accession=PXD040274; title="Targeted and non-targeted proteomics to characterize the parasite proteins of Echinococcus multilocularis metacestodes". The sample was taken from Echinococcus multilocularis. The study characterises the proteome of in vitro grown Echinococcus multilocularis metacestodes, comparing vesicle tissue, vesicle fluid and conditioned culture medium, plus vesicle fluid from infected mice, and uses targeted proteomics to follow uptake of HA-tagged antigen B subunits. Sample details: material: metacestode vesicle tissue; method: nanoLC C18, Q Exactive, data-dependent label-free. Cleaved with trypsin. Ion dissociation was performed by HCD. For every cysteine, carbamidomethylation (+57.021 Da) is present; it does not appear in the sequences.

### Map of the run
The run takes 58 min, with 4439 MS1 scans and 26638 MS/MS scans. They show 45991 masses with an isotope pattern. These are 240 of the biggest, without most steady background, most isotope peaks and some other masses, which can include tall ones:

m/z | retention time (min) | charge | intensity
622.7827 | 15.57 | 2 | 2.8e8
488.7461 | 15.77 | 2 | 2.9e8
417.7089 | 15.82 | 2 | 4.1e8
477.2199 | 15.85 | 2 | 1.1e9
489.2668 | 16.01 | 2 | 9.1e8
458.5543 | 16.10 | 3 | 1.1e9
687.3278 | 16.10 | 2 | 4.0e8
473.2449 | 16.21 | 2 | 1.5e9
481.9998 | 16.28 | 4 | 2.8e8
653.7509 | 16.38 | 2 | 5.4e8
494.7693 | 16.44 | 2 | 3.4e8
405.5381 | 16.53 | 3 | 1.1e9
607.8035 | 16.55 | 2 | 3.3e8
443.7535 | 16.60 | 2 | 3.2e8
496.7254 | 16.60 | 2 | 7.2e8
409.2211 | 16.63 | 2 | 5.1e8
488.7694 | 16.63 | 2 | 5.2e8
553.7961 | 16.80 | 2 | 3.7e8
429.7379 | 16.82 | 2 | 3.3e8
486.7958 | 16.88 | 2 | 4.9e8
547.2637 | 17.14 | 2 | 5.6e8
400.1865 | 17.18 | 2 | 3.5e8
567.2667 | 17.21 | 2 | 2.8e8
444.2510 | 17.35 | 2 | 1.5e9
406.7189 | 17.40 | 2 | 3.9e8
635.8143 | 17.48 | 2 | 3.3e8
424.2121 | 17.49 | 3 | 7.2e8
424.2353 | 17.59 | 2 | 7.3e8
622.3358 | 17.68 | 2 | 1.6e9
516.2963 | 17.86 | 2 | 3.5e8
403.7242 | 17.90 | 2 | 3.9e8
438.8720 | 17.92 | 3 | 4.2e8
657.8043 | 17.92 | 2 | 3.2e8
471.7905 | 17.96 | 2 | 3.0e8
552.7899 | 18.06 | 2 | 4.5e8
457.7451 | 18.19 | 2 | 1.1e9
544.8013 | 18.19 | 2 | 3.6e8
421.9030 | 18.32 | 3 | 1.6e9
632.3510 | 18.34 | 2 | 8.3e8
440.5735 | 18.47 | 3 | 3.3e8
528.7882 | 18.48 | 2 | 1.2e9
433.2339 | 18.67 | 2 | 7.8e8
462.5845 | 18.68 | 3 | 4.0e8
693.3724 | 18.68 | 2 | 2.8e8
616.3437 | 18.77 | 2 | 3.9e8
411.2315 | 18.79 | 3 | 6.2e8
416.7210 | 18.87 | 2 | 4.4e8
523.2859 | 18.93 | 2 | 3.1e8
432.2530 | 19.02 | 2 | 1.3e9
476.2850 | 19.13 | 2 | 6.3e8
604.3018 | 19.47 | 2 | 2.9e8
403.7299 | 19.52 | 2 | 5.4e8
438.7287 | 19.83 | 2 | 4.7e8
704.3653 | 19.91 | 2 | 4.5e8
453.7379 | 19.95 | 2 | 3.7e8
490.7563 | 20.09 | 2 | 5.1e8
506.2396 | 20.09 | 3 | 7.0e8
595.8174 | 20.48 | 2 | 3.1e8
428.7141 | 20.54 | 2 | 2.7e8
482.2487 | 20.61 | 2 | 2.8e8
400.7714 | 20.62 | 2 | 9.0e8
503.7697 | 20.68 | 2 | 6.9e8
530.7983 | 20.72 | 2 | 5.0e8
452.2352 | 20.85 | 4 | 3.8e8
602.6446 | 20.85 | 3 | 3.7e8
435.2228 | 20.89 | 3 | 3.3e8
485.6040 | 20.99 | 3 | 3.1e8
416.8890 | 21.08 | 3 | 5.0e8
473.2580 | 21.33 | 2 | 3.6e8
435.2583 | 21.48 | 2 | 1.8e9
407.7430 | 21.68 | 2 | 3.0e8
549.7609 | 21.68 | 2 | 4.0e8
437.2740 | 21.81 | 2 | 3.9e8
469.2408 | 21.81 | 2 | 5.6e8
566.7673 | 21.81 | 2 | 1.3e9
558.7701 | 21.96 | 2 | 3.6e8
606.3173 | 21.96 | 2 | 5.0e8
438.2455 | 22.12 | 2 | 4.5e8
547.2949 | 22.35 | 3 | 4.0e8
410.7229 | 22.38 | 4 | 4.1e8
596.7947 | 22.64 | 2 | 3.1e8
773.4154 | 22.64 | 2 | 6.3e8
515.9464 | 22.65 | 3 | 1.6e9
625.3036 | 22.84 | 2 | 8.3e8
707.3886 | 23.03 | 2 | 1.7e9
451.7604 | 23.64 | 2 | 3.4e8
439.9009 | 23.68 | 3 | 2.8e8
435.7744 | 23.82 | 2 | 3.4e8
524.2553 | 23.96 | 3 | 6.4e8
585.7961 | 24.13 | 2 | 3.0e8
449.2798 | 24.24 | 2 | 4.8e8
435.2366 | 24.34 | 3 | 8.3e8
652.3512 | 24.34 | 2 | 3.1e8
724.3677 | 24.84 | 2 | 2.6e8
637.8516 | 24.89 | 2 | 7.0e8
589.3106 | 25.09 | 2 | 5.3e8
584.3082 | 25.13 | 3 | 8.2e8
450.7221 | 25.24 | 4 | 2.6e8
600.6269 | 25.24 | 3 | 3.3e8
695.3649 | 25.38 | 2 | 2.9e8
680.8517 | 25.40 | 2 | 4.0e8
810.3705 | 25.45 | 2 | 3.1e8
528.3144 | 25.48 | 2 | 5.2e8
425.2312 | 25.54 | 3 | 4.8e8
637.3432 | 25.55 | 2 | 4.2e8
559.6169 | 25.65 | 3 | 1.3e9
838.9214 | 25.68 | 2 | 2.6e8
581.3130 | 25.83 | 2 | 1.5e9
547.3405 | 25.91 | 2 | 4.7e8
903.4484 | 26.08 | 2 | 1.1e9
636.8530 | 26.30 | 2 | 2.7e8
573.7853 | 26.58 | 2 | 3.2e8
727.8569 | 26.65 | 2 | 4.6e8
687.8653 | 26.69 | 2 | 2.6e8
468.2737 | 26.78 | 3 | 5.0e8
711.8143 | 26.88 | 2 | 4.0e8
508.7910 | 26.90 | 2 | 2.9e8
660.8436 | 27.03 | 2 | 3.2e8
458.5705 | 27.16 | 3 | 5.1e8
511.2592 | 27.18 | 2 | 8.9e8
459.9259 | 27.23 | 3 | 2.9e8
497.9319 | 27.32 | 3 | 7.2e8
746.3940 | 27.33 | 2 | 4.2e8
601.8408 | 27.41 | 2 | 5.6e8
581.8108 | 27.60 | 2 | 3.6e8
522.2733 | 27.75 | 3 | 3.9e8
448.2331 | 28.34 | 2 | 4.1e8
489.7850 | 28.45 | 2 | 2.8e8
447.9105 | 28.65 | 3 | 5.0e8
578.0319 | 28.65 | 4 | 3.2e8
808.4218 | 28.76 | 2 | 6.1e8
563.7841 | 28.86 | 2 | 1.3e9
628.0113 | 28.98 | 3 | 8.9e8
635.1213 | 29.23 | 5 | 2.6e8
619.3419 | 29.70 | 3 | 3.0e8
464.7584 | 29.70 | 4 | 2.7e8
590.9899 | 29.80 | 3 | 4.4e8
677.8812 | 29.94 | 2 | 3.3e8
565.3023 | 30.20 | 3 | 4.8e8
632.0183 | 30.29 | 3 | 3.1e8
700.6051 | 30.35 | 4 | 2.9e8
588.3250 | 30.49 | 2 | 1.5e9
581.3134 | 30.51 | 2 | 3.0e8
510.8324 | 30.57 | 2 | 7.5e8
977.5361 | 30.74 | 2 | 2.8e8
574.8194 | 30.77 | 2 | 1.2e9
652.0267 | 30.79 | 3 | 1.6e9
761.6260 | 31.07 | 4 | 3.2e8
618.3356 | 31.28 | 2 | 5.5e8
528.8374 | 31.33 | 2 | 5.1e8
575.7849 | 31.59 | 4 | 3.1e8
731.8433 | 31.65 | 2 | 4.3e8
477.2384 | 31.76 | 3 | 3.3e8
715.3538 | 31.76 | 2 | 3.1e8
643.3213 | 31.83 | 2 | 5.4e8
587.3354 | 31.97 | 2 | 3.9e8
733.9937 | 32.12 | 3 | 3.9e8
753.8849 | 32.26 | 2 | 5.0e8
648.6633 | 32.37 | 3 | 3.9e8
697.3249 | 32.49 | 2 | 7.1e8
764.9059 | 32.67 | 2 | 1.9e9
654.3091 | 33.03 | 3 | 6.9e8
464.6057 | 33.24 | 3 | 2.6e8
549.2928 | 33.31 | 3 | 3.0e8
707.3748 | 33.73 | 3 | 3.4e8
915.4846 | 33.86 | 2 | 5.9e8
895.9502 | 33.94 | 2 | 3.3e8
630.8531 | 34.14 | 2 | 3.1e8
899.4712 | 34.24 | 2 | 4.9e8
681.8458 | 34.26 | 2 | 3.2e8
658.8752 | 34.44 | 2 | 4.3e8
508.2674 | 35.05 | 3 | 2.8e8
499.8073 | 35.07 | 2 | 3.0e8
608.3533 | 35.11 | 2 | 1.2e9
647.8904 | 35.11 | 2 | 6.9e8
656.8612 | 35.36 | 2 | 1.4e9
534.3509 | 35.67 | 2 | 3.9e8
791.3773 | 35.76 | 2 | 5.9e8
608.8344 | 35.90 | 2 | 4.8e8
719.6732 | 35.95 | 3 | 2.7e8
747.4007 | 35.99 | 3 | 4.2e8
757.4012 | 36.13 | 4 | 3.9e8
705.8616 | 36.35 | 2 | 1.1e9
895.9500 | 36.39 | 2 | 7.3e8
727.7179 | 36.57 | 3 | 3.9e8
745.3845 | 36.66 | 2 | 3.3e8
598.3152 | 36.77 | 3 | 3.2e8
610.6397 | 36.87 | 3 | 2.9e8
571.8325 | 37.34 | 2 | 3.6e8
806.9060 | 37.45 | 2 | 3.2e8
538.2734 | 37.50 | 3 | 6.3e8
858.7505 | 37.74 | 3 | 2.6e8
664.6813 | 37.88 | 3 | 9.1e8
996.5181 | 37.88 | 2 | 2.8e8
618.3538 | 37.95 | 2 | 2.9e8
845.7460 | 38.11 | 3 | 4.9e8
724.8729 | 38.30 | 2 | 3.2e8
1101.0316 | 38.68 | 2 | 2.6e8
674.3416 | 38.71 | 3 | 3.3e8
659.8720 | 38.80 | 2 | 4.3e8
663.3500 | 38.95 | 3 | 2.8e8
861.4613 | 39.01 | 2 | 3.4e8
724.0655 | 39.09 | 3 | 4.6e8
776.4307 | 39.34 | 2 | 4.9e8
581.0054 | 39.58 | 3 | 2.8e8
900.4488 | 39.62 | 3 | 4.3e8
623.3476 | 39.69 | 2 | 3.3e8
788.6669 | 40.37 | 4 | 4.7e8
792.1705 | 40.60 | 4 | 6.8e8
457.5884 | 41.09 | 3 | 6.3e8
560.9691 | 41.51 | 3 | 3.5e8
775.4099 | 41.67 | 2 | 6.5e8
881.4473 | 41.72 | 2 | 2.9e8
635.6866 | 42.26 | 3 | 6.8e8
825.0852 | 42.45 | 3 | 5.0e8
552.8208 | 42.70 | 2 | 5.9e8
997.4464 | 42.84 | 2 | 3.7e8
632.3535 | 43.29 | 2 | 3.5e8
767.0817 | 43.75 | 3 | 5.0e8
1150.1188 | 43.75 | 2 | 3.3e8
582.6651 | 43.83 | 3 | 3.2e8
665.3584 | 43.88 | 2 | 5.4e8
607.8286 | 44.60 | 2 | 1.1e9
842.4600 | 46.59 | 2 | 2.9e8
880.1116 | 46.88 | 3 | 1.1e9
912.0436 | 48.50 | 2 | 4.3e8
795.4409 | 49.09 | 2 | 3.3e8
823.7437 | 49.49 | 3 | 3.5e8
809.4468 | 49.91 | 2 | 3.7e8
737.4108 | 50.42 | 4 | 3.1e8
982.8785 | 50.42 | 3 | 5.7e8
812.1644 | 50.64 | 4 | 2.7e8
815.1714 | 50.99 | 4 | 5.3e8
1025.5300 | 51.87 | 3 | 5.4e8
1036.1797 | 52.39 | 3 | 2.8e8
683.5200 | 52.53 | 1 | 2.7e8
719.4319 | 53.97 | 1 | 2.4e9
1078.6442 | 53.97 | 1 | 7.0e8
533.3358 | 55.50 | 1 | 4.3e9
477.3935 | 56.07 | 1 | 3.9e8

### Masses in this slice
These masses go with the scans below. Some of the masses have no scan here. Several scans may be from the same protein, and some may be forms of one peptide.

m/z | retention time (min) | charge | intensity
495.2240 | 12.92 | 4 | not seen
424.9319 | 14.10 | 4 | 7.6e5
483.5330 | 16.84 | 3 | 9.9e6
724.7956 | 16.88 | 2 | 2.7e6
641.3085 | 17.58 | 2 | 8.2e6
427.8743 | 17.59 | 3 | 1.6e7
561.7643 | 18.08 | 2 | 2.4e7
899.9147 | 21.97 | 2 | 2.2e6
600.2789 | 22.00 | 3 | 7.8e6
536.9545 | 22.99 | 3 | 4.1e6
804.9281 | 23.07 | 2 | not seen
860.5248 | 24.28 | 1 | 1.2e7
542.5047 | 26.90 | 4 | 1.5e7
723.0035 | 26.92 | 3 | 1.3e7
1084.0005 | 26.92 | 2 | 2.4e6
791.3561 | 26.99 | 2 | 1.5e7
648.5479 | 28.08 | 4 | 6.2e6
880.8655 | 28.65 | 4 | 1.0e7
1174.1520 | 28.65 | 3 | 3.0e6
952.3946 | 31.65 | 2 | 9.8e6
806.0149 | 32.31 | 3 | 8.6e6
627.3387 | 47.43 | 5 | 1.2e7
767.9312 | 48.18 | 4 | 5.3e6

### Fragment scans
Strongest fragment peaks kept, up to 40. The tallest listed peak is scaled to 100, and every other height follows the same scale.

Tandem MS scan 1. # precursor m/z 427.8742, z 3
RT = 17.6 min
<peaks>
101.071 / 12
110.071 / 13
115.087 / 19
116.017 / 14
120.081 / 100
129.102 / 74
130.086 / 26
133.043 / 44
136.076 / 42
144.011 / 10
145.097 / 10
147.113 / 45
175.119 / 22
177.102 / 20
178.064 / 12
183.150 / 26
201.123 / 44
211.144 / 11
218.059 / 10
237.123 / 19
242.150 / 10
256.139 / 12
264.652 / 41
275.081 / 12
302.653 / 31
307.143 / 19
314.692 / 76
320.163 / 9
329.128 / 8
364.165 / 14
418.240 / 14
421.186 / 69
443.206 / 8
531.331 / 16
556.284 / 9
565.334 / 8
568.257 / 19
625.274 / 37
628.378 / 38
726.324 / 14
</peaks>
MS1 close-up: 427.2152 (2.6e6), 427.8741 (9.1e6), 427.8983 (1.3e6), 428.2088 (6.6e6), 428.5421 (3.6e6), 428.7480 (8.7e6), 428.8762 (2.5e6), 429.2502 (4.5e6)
Proposed sequence: CGKPITGFGGCK (confidence 99%)
Fragment assignments: 120.081 (immonium F); 129.102 (y1-H2O); 130.086 (y1-NH3); 133.043 (a1); 147.113 (y1); 183.150 (internal PI-CO); 211.144 (internal PI); 218.059 (b2); 275.081 (internal GGC); 307.143 (y2); 329.128 (b3-NH3); 364.165 (y3); 421.186 (y4); 443.206 (b4); 568.257 (y5); 625.274 (y6); 726.324 (y7)

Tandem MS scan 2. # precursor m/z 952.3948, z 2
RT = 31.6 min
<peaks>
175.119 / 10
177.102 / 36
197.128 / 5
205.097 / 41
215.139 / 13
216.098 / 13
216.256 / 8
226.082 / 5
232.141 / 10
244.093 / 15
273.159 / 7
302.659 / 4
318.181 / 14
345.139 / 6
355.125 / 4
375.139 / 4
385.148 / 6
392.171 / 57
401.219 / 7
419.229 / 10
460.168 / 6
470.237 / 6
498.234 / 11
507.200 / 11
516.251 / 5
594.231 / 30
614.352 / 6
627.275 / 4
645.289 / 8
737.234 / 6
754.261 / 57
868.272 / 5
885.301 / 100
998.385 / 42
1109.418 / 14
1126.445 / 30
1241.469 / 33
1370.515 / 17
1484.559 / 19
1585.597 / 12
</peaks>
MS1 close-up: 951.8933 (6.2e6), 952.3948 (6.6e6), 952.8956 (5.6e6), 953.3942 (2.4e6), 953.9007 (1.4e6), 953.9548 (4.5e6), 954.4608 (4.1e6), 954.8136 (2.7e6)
Proposed sequence: GFLTNEDQIMCSDCGR with an M+1 precursor (confidence 99%)
Fragment assignments: 175.119 (y1); 177.102 (a2); 197.128 (internal LT-H2O); 205.097 (b2); 215.139 (internal LT); 216.098 (internal TN); 226.082 (internal NE-H2O); 232.141 (y2); 244.093 (internal NE); 318.181 (b3); 345.139 (internal TNE); 392.171 (y3); 401.219 (b4-H2O); 419.229 (b4); 460.168 (internal TNED); 507.200 (y4); 516.251 (b5-NH3); 594.231 (y5); 645.289 (b6-NH3); 737.234 (y6-NH3); 754.261 (y6); 868.272 (y7-NH3); 885.301 (y7); 998.385 (y8); 1109.418 (y9-NH3); 1126.445 (y9); 1241.469 (y10); 1370.515 (y11); 1484.559 (y12); 1585.597 (y13)

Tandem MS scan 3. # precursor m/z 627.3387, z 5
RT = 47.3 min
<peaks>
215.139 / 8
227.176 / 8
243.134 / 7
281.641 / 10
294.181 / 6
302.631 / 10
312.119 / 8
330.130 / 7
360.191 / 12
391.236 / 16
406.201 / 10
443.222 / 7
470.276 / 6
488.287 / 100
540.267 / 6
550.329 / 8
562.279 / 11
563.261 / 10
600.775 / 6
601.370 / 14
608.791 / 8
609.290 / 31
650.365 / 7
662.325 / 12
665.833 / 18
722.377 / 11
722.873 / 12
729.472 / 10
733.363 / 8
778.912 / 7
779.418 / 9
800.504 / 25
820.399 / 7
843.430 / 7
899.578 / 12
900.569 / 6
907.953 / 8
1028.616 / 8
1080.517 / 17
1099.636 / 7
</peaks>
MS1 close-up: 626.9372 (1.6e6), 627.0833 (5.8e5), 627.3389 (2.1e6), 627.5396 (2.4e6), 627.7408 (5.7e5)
Proposed sequence: unidentified

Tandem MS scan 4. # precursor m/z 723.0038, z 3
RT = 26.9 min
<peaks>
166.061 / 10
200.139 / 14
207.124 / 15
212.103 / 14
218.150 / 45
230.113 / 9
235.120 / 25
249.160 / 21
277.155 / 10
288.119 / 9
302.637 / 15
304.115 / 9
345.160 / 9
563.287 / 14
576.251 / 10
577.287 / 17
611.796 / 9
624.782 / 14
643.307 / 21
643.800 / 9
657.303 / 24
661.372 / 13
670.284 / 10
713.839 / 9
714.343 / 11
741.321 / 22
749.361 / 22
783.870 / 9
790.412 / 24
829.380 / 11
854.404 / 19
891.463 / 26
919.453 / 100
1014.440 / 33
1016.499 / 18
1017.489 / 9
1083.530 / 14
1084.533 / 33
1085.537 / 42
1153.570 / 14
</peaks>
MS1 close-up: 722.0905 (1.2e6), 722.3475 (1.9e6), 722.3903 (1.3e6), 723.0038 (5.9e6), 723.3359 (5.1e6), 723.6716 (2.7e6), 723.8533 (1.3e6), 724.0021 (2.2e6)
Proposed sequence: YILRDEEPHCLACYEAK (confidence 99%)
Fragment assignments: 200.139 (y2-H2O); 207.124 (internal PH-CO); 218.150 (y2); 235.120 (internal PH); 249.160 (a2); 277.155 (b2); 345.160 (internal CLA); 576.251 (y9²⁺); 577.287 (b9²⁺); 624.782 (y10²⁺); 657.303 (b10²⁺); 661.372 (b5); 670.284 (y5); 713.839 (b11²⁺); 714.343 (b11²⁺ M+1); 741.321 (y6); 749.361 (b12²⁺); 790.412 (b6); 829.380 (b13²⁺); 854.404 (y7); 891.463 (a7); 919.453 (b7); 1014.440 (y8); 1016.499 (b8); 1153.570 (b9)

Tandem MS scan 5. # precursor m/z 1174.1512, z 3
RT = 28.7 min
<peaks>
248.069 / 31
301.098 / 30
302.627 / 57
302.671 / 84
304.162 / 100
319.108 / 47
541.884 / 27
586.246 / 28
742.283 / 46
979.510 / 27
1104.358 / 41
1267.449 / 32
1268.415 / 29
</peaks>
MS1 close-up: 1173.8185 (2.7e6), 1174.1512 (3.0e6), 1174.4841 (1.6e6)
Proposed sequence: CSACNTSLADRPFATKDDQLYCSDCYDER with an M+2 precursor (confidence 55%)
Fragment assignments: 248.069 (b2); 301.098 (b3-H2O); 304.162 (y2); 319.108 (b3); 742.283 (y5); 1104.358 (y8); 1267.449 (y9)

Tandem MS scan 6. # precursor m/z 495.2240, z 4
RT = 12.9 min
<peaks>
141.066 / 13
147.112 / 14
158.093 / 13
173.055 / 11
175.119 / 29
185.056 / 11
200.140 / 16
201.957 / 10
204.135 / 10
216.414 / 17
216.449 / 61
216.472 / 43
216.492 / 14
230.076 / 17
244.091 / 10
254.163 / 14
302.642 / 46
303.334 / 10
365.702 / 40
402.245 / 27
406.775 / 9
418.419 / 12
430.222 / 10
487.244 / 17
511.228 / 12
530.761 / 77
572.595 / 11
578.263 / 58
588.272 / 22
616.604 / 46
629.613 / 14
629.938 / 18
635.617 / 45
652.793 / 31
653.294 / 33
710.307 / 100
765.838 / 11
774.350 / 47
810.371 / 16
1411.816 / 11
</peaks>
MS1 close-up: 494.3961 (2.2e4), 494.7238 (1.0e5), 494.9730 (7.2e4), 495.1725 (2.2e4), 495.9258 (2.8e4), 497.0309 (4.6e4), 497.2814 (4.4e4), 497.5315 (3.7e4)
Proposed sequence: not identified

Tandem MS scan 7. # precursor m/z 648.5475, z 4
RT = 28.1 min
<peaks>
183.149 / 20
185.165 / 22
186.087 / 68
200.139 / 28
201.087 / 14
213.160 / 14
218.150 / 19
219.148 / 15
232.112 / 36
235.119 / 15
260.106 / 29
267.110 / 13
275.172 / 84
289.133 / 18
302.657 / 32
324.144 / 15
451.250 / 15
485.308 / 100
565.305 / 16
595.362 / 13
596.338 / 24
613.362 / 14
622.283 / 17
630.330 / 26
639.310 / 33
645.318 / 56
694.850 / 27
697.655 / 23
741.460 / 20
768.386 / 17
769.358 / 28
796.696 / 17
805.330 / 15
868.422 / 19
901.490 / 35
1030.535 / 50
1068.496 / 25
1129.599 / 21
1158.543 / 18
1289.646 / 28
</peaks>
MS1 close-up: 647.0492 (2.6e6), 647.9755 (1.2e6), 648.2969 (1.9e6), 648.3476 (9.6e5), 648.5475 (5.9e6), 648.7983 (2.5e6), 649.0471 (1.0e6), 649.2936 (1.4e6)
Proposed sequence: GQQWHEECFVCVECKQPIGAK with an M+1 precursor (confidence 99%)
Fragment assignments: 186.087 (b2); 200.139 (y2-H2O); 218.150 (y2); 232.112 (internal VC-CO); 260.106 (internal VC); 267.110 (internal HE); 275.172 (y3); 289.133 (internal CK); 324.144 (internal WH); 451.250 (y8²⁺); 485.308 (y5); 565.305 (y10²⁺); 596.338 (y6-NH3); 613.362 (y6); 645.318 (y11²⁺); 694.850 (y12²⁺); 697.655 (y17³⁺); 741.460 (y7); 768.386 (y13²⁺); 901.490 (y8); 1030.535 (y9); 1129.599 (y10); 1289.646 (y11)

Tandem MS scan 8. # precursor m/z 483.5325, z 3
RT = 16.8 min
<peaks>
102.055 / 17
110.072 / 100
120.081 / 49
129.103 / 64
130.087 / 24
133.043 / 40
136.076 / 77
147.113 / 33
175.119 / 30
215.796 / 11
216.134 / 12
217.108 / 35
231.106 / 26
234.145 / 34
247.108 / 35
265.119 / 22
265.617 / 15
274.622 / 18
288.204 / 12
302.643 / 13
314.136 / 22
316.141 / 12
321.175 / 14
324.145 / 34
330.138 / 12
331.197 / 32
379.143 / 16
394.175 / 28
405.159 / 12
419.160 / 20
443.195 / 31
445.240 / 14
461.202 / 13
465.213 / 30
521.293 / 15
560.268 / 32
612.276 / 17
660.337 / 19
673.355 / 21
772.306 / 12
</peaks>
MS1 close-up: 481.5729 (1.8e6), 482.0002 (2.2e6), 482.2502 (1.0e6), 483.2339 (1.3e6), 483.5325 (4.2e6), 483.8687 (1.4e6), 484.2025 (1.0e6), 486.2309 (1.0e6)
Proposed sequence: HWHSECFACSK (confidence 99%)
Fragment assignments: 102.055 (immonium E); 110.072 (immonium H); 120.081 (immonium F); 129.103 (y1-H2O); 130.087 (y1-NH3); 133.043 (immonium C(cam)); 147.113 (y1); 216.134 (y2-H2O); 231.106 (b3²⁺); 234.145 (y2); 265.617 (b4-H2O²⁺); 274.622 (b4²⁺); 324.145 (b2); 330.138 (b5-H2O²⁺); 379.143 (internal CFA); 394.175 (y3); 419.160 (b6²⁺); 443.195 (b3-H2O); 461.202 (b3); 465.213 (y4); 612.276 (y5); 772.306 (y6)
Apparently also in the isolation window: EYLDNPSK, 2+, precursor 483.23. Ions: 331.197 (y3); 445.240 (y4); 560.268 (y5); 673.355 (y6)

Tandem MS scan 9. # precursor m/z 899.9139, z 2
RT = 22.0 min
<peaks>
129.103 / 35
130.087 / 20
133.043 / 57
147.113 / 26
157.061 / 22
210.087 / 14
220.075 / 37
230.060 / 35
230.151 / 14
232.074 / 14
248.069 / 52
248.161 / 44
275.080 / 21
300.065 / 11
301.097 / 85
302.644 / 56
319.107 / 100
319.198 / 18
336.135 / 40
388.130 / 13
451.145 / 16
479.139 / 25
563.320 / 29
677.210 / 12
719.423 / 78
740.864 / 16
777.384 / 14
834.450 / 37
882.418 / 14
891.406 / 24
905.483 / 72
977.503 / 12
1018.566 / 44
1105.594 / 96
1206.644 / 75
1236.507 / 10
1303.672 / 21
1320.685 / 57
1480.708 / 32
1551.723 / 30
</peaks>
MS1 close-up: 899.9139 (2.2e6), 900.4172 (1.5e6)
Proposed sequence: CSACNTSLADRPFATK (confidence 99%)
Fragment assignments: 129.103 (y1-H2O); 130.087 (y1-NH3); 133.043 (a1); 147.113 (y1); 220.075 (a2); 230.060 (b2-H2O); 230.151 (y2-H2O); 232.074 (internal AC); 248.069 (b2); 248.161 (y2); 275.080 (internal CN); 301.097 (b3-H2O); 319.107 (b3); 319.198 (y3); 451.145 (a4); 479.139 (b4); 563.320 (y5); 677.210 (b6-NH3); 719.423 (y6); 740.864 (y13²⁺); 834.450 (y7); 891.406 (precursor-NH3²⁺); 905.483 (y8); 1018.566 (y9); 1105.594 (y10); 1206.644 (y11); 1236.507 (b11); 1303.672 (y12-NH3); 1320.685 (y12); 1480.708 (y13)

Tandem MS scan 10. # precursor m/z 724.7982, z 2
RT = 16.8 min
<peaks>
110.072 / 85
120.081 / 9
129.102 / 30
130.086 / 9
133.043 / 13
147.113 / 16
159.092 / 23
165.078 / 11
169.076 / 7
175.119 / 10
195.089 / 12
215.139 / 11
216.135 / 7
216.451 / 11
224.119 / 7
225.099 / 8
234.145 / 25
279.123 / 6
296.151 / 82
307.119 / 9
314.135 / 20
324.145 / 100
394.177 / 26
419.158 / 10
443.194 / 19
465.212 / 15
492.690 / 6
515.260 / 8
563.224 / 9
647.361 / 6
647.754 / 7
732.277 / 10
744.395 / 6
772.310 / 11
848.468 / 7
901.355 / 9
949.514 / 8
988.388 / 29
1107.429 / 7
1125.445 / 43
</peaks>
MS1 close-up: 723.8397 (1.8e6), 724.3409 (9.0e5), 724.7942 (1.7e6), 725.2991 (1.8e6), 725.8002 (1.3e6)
Same neutral mass as scan 8, in a different charge state and at about the same time. The peaks in common include that scan's b2, b6²⁺, y1, y2, y3, y4 and y6.
Proposed sequence: HWHSECFACSK (confidence 99%)
Fragment assignments: 110.072 (immonium H); 120.081 (immonium F); 129.102 (y1-H2O); 130.086 (y1-NH3); 133.043 (immonium C(cam)); 147.113 (y1); 159.092 (immonium W); 216.135 (y2-H2O); 225.099 (internal HS); 234.145 (y2); 296.151 (a2); 324.145 (b2); 394.177 (y3); 419.158 (b6²⁺); 443.194 (b3-H2O); 465.212 (y4); 492.690 (b7²⁺); 563.224 (y9²⁺); 647.754 (y10-NH3²⁺); 772.310 (y6); 901.355 (y7); 988.388 (y8); 1107.429 (y9-H2O); 1125.445 (y9)

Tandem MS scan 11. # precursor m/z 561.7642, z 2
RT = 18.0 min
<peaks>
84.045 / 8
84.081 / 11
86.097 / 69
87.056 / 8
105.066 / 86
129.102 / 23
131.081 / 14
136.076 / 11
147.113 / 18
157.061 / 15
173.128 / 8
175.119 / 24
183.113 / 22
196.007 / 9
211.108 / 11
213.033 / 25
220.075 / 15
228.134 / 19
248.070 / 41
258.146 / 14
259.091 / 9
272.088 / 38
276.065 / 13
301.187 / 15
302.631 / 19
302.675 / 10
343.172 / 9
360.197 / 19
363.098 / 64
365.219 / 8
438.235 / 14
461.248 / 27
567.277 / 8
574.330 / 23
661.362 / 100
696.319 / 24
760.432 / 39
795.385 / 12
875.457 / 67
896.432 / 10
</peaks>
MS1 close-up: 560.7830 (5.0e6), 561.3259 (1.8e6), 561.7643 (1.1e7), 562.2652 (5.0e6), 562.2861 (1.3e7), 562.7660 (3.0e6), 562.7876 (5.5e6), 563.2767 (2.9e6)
Proposed sequence: SCDVSLTGQR (confidence 99%)
Fragment assignments: 84.045 (immonium Q-NH3); 86.097 (immonium L/I); 175.119 (y1); 220.075 (a2); 248.070 (b2); 276.065 (internal CD); 343.172 (y3-NH3); 360.197 (y3); 363.098 (b3); 438.235 (y8²⁺); 461.248 (y4); 574.330 (y5); 661.362 (y6); 760.432 (y7); 875.457 (y8)
Apparently also in the isolation window: LNTVEEYQK, 2+, precursor 562.29. Ions: 147.113 (y1); 228.134 (b2); 567.277 (y4); 696.319 (y5); 795.385 (y6); 896.432 (y7)

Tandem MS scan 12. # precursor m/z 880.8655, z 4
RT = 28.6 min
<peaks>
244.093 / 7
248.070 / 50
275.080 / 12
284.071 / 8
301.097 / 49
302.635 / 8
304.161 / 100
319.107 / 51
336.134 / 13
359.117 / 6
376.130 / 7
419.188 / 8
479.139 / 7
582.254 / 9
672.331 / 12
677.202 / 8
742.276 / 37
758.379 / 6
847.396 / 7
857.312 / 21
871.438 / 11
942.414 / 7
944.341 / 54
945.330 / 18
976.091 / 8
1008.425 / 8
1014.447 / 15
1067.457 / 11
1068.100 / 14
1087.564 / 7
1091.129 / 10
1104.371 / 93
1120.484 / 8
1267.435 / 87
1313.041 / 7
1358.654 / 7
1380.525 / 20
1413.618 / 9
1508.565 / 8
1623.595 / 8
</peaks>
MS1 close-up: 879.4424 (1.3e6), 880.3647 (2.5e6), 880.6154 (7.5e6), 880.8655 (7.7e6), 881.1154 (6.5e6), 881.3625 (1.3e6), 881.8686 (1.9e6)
Proposed sequence: CSACNTSLADRPFATKDDQLYCSDCYDER with an M+2 precursor (confidence 95%)
Fragment assignments: 244.093 (internal DQ); 248.070 (b2); 275.080 (internal CN); 301.097 (b3-H2O); 304.161 (y2); 319.107 (b3); 359.117 (internal DDQ); 376.130 (internal CNT); 419.188 (y3); 479.139 (b4); 582.254 (y4); 677.202 (b6-NH3); 742.276 (y5); 857.312 (y6); 942.414 (y23³⁺); 944.341 (y7); 976.091 (y24³⁺); 1067.457 (y26³⁺); 1091.129 (y27³⁺); 1104.371 (y8); 1267.435 (y9); 1313.041 (y21²⁺); 1380.525 (y10); 1508.565 (y11); 1623.595 (y12)

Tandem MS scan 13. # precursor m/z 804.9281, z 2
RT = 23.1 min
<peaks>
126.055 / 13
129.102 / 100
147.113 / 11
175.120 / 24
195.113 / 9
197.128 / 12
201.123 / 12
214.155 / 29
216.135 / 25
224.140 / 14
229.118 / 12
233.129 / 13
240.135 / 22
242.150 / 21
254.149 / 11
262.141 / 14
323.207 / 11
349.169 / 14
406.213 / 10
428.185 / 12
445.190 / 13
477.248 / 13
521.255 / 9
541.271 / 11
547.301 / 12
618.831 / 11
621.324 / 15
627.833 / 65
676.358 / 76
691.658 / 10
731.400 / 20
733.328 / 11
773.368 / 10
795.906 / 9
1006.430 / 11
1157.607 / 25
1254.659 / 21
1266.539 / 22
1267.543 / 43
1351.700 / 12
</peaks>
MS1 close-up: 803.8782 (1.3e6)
Proposed sequence: EKPPPSELPLTASKD (confidence 99%)
Fragment assignments: 240.135 (b2-H2O); 262.141 (y2); 323.207 (internal KPP); 349.169 (y3); 521.255 (y5); 618.831 (y12-H2O²⁺); 621.324 (internal PPPSEL); 627.833 (y12²⁺); 676.358 (y13²⁺); 731.400 (y7); 1157.607 (y11); 1254.659 (y12); 1351.700 (y13)

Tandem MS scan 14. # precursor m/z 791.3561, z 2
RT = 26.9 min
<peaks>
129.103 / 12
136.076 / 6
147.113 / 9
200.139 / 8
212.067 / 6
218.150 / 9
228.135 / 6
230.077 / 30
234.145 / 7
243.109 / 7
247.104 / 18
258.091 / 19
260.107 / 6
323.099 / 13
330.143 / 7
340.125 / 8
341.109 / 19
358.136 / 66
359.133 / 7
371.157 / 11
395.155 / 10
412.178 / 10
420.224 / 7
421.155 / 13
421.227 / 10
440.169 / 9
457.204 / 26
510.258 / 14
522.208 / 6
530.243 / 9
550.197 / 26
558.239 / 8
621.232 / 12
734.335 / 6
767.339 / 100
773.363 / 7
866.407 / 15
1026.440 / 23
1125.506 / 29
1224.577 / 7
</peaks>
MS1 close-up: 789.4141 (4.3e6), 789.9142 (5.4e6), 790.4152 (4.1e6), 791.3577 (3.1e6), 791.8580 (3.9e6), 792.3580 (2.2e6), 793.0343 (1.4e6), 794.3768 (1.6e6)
Proposed sequence: DNQVVCVPCYEAK (confidence 99%)
Fragment assignments: 129.103 (y1-H2O); 136.076 (immonium Y); 147.113 (y1); 200.139 (y2-H2O); 212.067 (b2-H2O); 218.150 (y2); 228.135 (internal QV); 230.077 (b2); 243.109 (internal NQ); 258.091 (internal PC); 260.107 (internal VC); 330.143 (a3); 340.125 (b3-H2O); 341.109 (b3-NH3); 358.136 (b3); 421.155 (internal PCY); 457.204 (b4); 510.258 (y4); 550.197 (internal PCYE); 621.232 (internal PCYEA); 767.339 (y6); 866.407 (y7); 1026.440 (y8); 1125.506 (y9); 1224.577 (y10)

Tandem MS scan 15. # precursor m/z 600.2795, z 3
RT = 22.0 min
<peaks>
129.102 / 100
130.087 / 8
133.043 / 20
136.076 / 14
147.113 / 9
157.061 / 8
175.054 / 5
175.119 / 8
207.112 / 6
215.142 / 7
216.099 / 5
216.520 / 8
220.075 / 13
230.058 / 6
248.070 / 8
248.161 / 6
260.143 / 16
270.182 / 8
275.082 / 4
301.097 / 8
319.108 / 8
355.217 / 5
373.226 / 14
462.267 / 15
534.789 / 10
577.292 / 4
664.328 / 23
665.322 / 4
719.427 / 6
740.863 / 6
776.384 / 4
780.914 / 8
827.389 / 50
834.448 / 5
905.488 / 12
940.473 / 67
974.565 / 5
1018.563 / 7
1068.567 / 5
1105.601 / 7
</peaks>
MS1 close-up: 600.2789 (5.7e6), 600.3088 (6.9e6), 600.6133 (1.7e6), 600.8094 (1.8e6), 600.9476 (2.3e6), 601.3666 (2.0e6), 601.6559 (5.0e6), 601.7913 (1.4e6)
Same neutral mass as scan 9, in a different charge state and at about the same time. Recurring here: scan 9's y1, y2, y6, y7, y8, y9, y10 and y13²⁺.
Proposed sequence: CSACNTSLADRPFATK (confidence 99%)
Fragment assignments: 129.102 (y1-H2O); 130.087 (y1-NH3); 133.043 (a1); 147.113 (y1); 220.075 (a2); 230.058 (b2-H2O); 248.070 (b2); 248.161 (y2); 301.097 (b3-H2O); 319.108 (b3); 719.427 (y6); 740.863 (y13²⁺); 776.384 (y14²⁺); 834.448 (y7); 905.488 (y8); 1018.563 (y9); 1105.601 (y10)
Apparently also in the isolation window: MKLYSDSLSR, 2+, precursor 600.31. Ions: 175.119 (y1); 260.143 (b2); 373.226 (b3); 462.267 (y4); 577.292 (y5); 664.328 (y6); 827.389 (y7); 940.473 (y8); 1068.567 (y9)

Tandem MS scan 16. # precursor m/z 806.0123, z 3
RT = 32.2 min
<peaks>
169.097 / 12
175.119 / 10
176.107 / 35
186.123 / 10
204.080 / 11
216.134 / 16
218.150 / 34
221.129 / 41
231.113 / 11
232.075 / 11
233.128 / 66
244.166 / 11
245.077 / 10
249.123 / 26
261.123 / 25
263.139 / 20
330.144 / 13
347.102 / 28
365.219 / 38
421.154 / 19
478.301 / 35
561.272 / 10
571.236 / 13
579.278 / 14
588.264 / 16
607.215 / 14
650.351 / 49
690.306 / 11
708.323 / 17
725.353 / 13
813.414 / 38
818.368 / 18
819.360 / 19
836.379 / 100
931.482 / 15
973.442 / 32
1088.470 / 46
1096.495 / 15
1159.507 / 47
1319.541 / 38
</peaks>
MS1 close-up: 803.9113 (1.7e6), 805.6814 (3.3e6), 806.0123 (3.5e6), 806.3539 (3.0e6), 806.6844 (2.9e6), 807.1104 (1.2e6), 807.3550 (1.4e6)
Proposed sequence: FTSKDEQPYCADCYGDLFAK with an M+1 precursor (confidence 99%)
Fragment assignments: 204.080 (internal CA-CO); 216.134 (internal SK); 218.150 (y2); 221.129 (a2); 231.113 (b2-H2O); 232.075 (internal CA); 233.128 (internal PY-CO); 245.077 (internal DE); 249.123 (b2); 261.123 (internal PY); 347.102 (internal CAD); 365.219 (y3); 421.154 (internal PYC); 478.301 (y4); 561.272 (b5-H2O); 579.278 (b5); 607.215 (internal PYCAD); 650.351 (y6); 690.306 (b6-H2O); 708.323 (b6); 813.414 (y7); 818.368 (b7-H2O); 836.379 (b7); 973.442 (y8); 1088.470 (y9); 1096.495 (b9); 1159.507 (y10); 1319.541 (y11)

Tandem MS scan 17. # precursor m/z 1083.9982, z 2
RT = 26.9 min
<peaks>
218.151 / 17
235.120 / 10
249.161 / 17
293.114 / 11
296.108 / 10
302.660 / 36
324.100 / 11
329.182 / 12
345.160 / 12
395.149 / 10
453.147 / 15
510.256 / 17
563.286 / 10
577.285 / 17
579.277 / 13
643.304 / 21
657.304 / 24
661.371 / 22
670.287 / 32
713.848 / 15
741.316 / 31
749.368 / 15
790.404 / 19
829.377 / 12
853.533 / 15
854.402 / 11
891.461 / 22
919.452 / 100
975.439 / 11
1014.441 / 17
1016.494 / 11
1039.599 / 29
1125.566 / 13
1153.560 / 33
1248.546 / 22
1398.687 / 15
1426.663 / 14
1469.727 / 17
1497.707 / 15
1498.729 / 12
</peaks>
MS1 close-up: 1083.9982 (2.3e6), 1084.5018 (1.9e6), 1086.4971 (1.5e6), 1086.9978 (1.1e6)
Same neutral mass as scan 4, in a different charge state and at about the same time. The peaks in common include that scan's b11²⁺, b12²⁺, b13²⁺, y2, y5, y6, y7 and y8.
Proposed sequence: YILRDEEPHCLACYEAK (confidence 99%)
Fragment assignments: 218.151 (y2); 235.120 (internal PH); 249.161 (a2); 293.114 (internal YE); 296.108 (internal CY-CO); 324.100 (internal CY); 329.182 (y3-H2O); 345.160 (internal CLA); 395.149 (internal PHC); 453.147 (internal CYE); 510.256 (y4); 577.285 (b9²⁺); 657.304 (b10²⁺); 661.371 (b5); 670.287 (y5); 713.848 (b11²⁺); 741.316 (y6); 749.368 (b12²⁺); 790.404 (b6); 829.377 (b13²⁺); 854.402 (y7); 891.461 (a7); 919.452 (b7); 975.439 (b15²⁺); 1014.441 (y8); 1016.494 (b8); 1125.566 (a9); 1153.560 (b9); 1248.546 (y10); 1398.687 (a11); 1426.663 (b11); 1469.727 (a12); 1497.707 (b12)

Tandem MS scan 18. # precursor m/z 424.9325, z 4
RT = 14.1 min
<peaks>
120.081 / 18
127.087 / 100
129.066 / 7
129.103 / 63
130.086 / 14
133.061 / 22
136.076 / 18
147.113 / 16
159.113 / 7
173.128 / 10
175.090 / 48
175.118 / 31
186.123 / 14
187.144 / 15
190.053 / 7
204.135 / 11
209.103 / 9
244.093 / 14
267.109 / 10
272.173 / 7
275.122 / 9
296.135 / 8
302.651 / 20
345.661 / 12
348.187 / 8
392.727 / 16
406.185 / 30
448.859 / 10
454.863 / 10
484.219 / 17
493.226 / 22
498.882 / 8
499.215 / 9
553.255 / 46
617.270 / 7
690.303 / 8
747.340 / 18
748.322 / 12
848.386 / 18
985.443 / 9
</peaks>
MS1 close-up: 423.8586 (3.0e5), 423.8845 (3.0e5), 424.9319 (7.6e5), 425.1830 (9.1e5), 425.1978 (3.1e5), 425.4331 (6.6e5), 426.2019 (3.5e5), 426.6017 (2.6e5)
Proposed sequence: AMDQEHHTGHFACR (confidence 99%)
Fragment assignments: 120.081 (immonium F); 175.090 (a2); 175.118 (y1); 244.093 (internal DQ); 267.109 (internal EH); 296.135 (internal HTG); 345.661 (y5²⁺); 406.185 (y3); 454.863 (b12³⁺); 484.219 (y8-H2O²⁺); 493.226 (y8²⁺); 498.882 (y12³⁺); 499.215 (y12³⁺ M+1); 553.255 (y4); 617.270 (y10-H2O²⁺); 690.303 (y5); 747.340 (y6); 848.386 (y7); 985.443 (y8)

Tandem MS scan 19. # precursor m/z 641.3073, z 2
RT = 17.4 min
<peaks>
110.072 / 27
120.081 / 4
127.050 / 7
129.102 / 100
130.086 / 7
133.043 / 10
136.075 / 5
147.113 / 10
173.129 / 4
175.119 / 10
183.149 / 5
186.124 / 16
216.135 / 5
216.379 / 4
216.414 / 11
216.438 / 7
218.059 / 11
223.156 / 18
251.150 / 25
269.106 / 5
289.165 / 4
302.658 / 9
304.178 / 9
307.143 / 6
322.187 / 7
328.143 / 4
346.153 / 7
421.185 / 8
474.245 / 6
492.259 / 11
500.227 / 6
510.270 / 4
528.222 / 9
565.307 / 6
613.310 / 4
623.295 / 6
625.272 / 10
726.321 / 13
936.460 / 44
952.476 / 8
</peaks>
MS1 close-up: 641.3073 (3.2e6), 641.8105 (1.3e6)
The same neutral mass as scan 1, at another charge and at about the same time. The peaks in common include that scan's b2, y1, y2, y4, y6 and y7.
Proposed sequence: CGKPITGFGGCK (confidence 99%)
Fragment assignments: 120.081 (immonium F); 129.102 (y1-H2O); 130.086 (y1-NH3); 133.043 (a1); 147.113 (y1); 218.059 (b2); 307.143 (y2); 328.143 (b3-H2O); 346.153 (b3); 421.185 (y4); 625.272 (y6); 726.321 (y7); 936.460 (y9)

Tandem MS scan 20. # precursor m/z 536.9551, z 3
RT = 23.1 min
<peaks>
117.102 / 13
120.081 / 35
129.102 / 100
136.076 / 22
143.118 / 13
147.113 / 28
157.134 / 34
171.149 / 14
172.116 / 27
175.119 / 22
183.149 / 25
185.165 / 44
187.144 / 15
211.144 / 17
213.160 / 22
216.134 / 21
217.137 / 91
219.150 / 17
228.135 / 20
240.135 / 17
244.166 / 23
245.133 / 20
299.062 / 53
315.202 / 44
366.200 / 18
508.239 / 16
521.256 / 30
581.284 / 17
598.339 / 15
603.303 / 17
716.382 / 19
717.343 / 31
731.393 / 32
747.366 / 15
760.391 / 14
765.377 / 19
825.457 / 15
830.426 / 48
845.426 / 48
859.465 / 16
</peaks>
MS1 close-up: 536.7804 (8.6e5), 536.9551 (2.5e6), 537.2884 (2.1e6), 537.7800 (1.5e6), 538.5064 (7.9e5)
Proposed sequence: EKPPPSELPLTASKD (confidence 60%)
Fragment assignments: 240.135 (b2-H2O); 366.200 (y7²⁺); 521.256 (y5); 731.393 (y7); 747.366 (b7-H2O); 765.377 (b7)

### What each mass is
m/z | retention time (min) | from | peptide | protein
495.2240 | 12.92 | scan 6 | unlabelled | -
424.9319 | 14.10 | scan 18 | AMDQEHHTGHFACR | Four and A half lim domains (A0A068Y1Z9)
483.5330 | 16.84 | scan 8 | HWHSECFACSK | Four and A half lim domains (A0A068Y1Z9)
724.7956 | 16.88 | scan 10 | HWHSECFACSK | Four and A half lim domains (A0A068Y1Z9)
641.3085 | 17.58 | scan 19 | CGKPITGFGGCK | Four and A half lim domains (A0A068Y1Z9)
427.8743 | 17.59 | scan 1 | CGKPITGFGGCK | Four and A half lim domains (A0A068Y1Z9)
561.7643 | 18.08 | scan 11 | SCDVSLTGQR | Four and A half lim domains (A0A068Y1Z9)
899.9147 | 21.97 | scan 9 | CSACNTSLADRPFATK | Four and A half lim domains (A0A068Y1Z9)
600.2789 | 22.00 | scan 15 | CSACNTSLADRPFATK | Four and A half lim domains (A0A068Y1Z9)
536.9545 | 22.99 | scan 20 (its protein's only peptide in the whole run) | EKPPPSELPLTASKD (uncertain) | UDP N acetylglucosamine transporter (A0A068Y039), if the peptide is right (rests on one peptide)
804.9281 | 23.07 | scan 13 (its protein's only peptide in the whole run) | EKPPPSELPLTASKD | UDP N acetylglucosamine transporter (A0A068Y039) (rests on one peptide)
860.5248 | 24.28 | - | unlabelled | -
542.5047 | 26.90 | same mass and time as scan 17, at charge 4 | YILRDEEPHCLACYEAK | Four and A half lim domains (A0A068Y1Z9)
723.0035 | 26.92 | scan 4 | YILRDEEPHCLACYEAK | Four and A half lim domains (A0A068Y1Z9)
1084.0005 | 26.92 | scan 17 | YILRDEEPHCLACYEAK | Four and A half lim domains (A0A068Y1Z9)
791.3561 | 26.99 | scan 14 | DNQVVCVPCYEAK | Four and A half lim domains (A0A068Y1Z9)
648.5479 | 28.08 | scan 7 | GQQWHEECFVCVECKQPIGAK with an M+1 precursor | Four and A half lim domains (A0A068Y1Z9)
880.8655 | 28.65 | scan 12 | CSACNTSLADRPFATKDDQLYCSDCYDER with an M+2 precursor | Four and A half lim domains (A0A068Y1Z9)
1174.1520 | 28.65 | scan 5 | CSACNTSLADRPFATKDDQLYCSDCYDER with an M+2 precursor (uncertain) | Four and A half lim domains (A0A068Y1Z9), if the peptide is right
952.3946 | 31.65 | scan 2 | GFLTNEDQIMCSDCGR with an M+1 precursor | Four and A half lim domains (A0A068Y1Z9)
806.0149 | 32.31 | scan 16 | FTSKDEQPYCADCYGDLFAK with an M+1 precursor | Four and A half lim domains (A0A068Y1Z9)
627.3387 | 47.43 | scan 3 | unlabelled | -
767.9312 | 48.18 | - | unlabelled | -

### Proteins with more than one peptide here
- Scans 1, 2, 4, 7, 8, 9, 10, 11, 12, 14, 15, 16, 17, 18 and 19: 11 peptides of Four and A half lim domains (A0A068Y1Z9). These scans cover residues 270-310, 343-371, 394-414, 420-432, 475-494, 499-510, 518-528 and 537-552 of its 552 residues. Scan 5 may belong here too.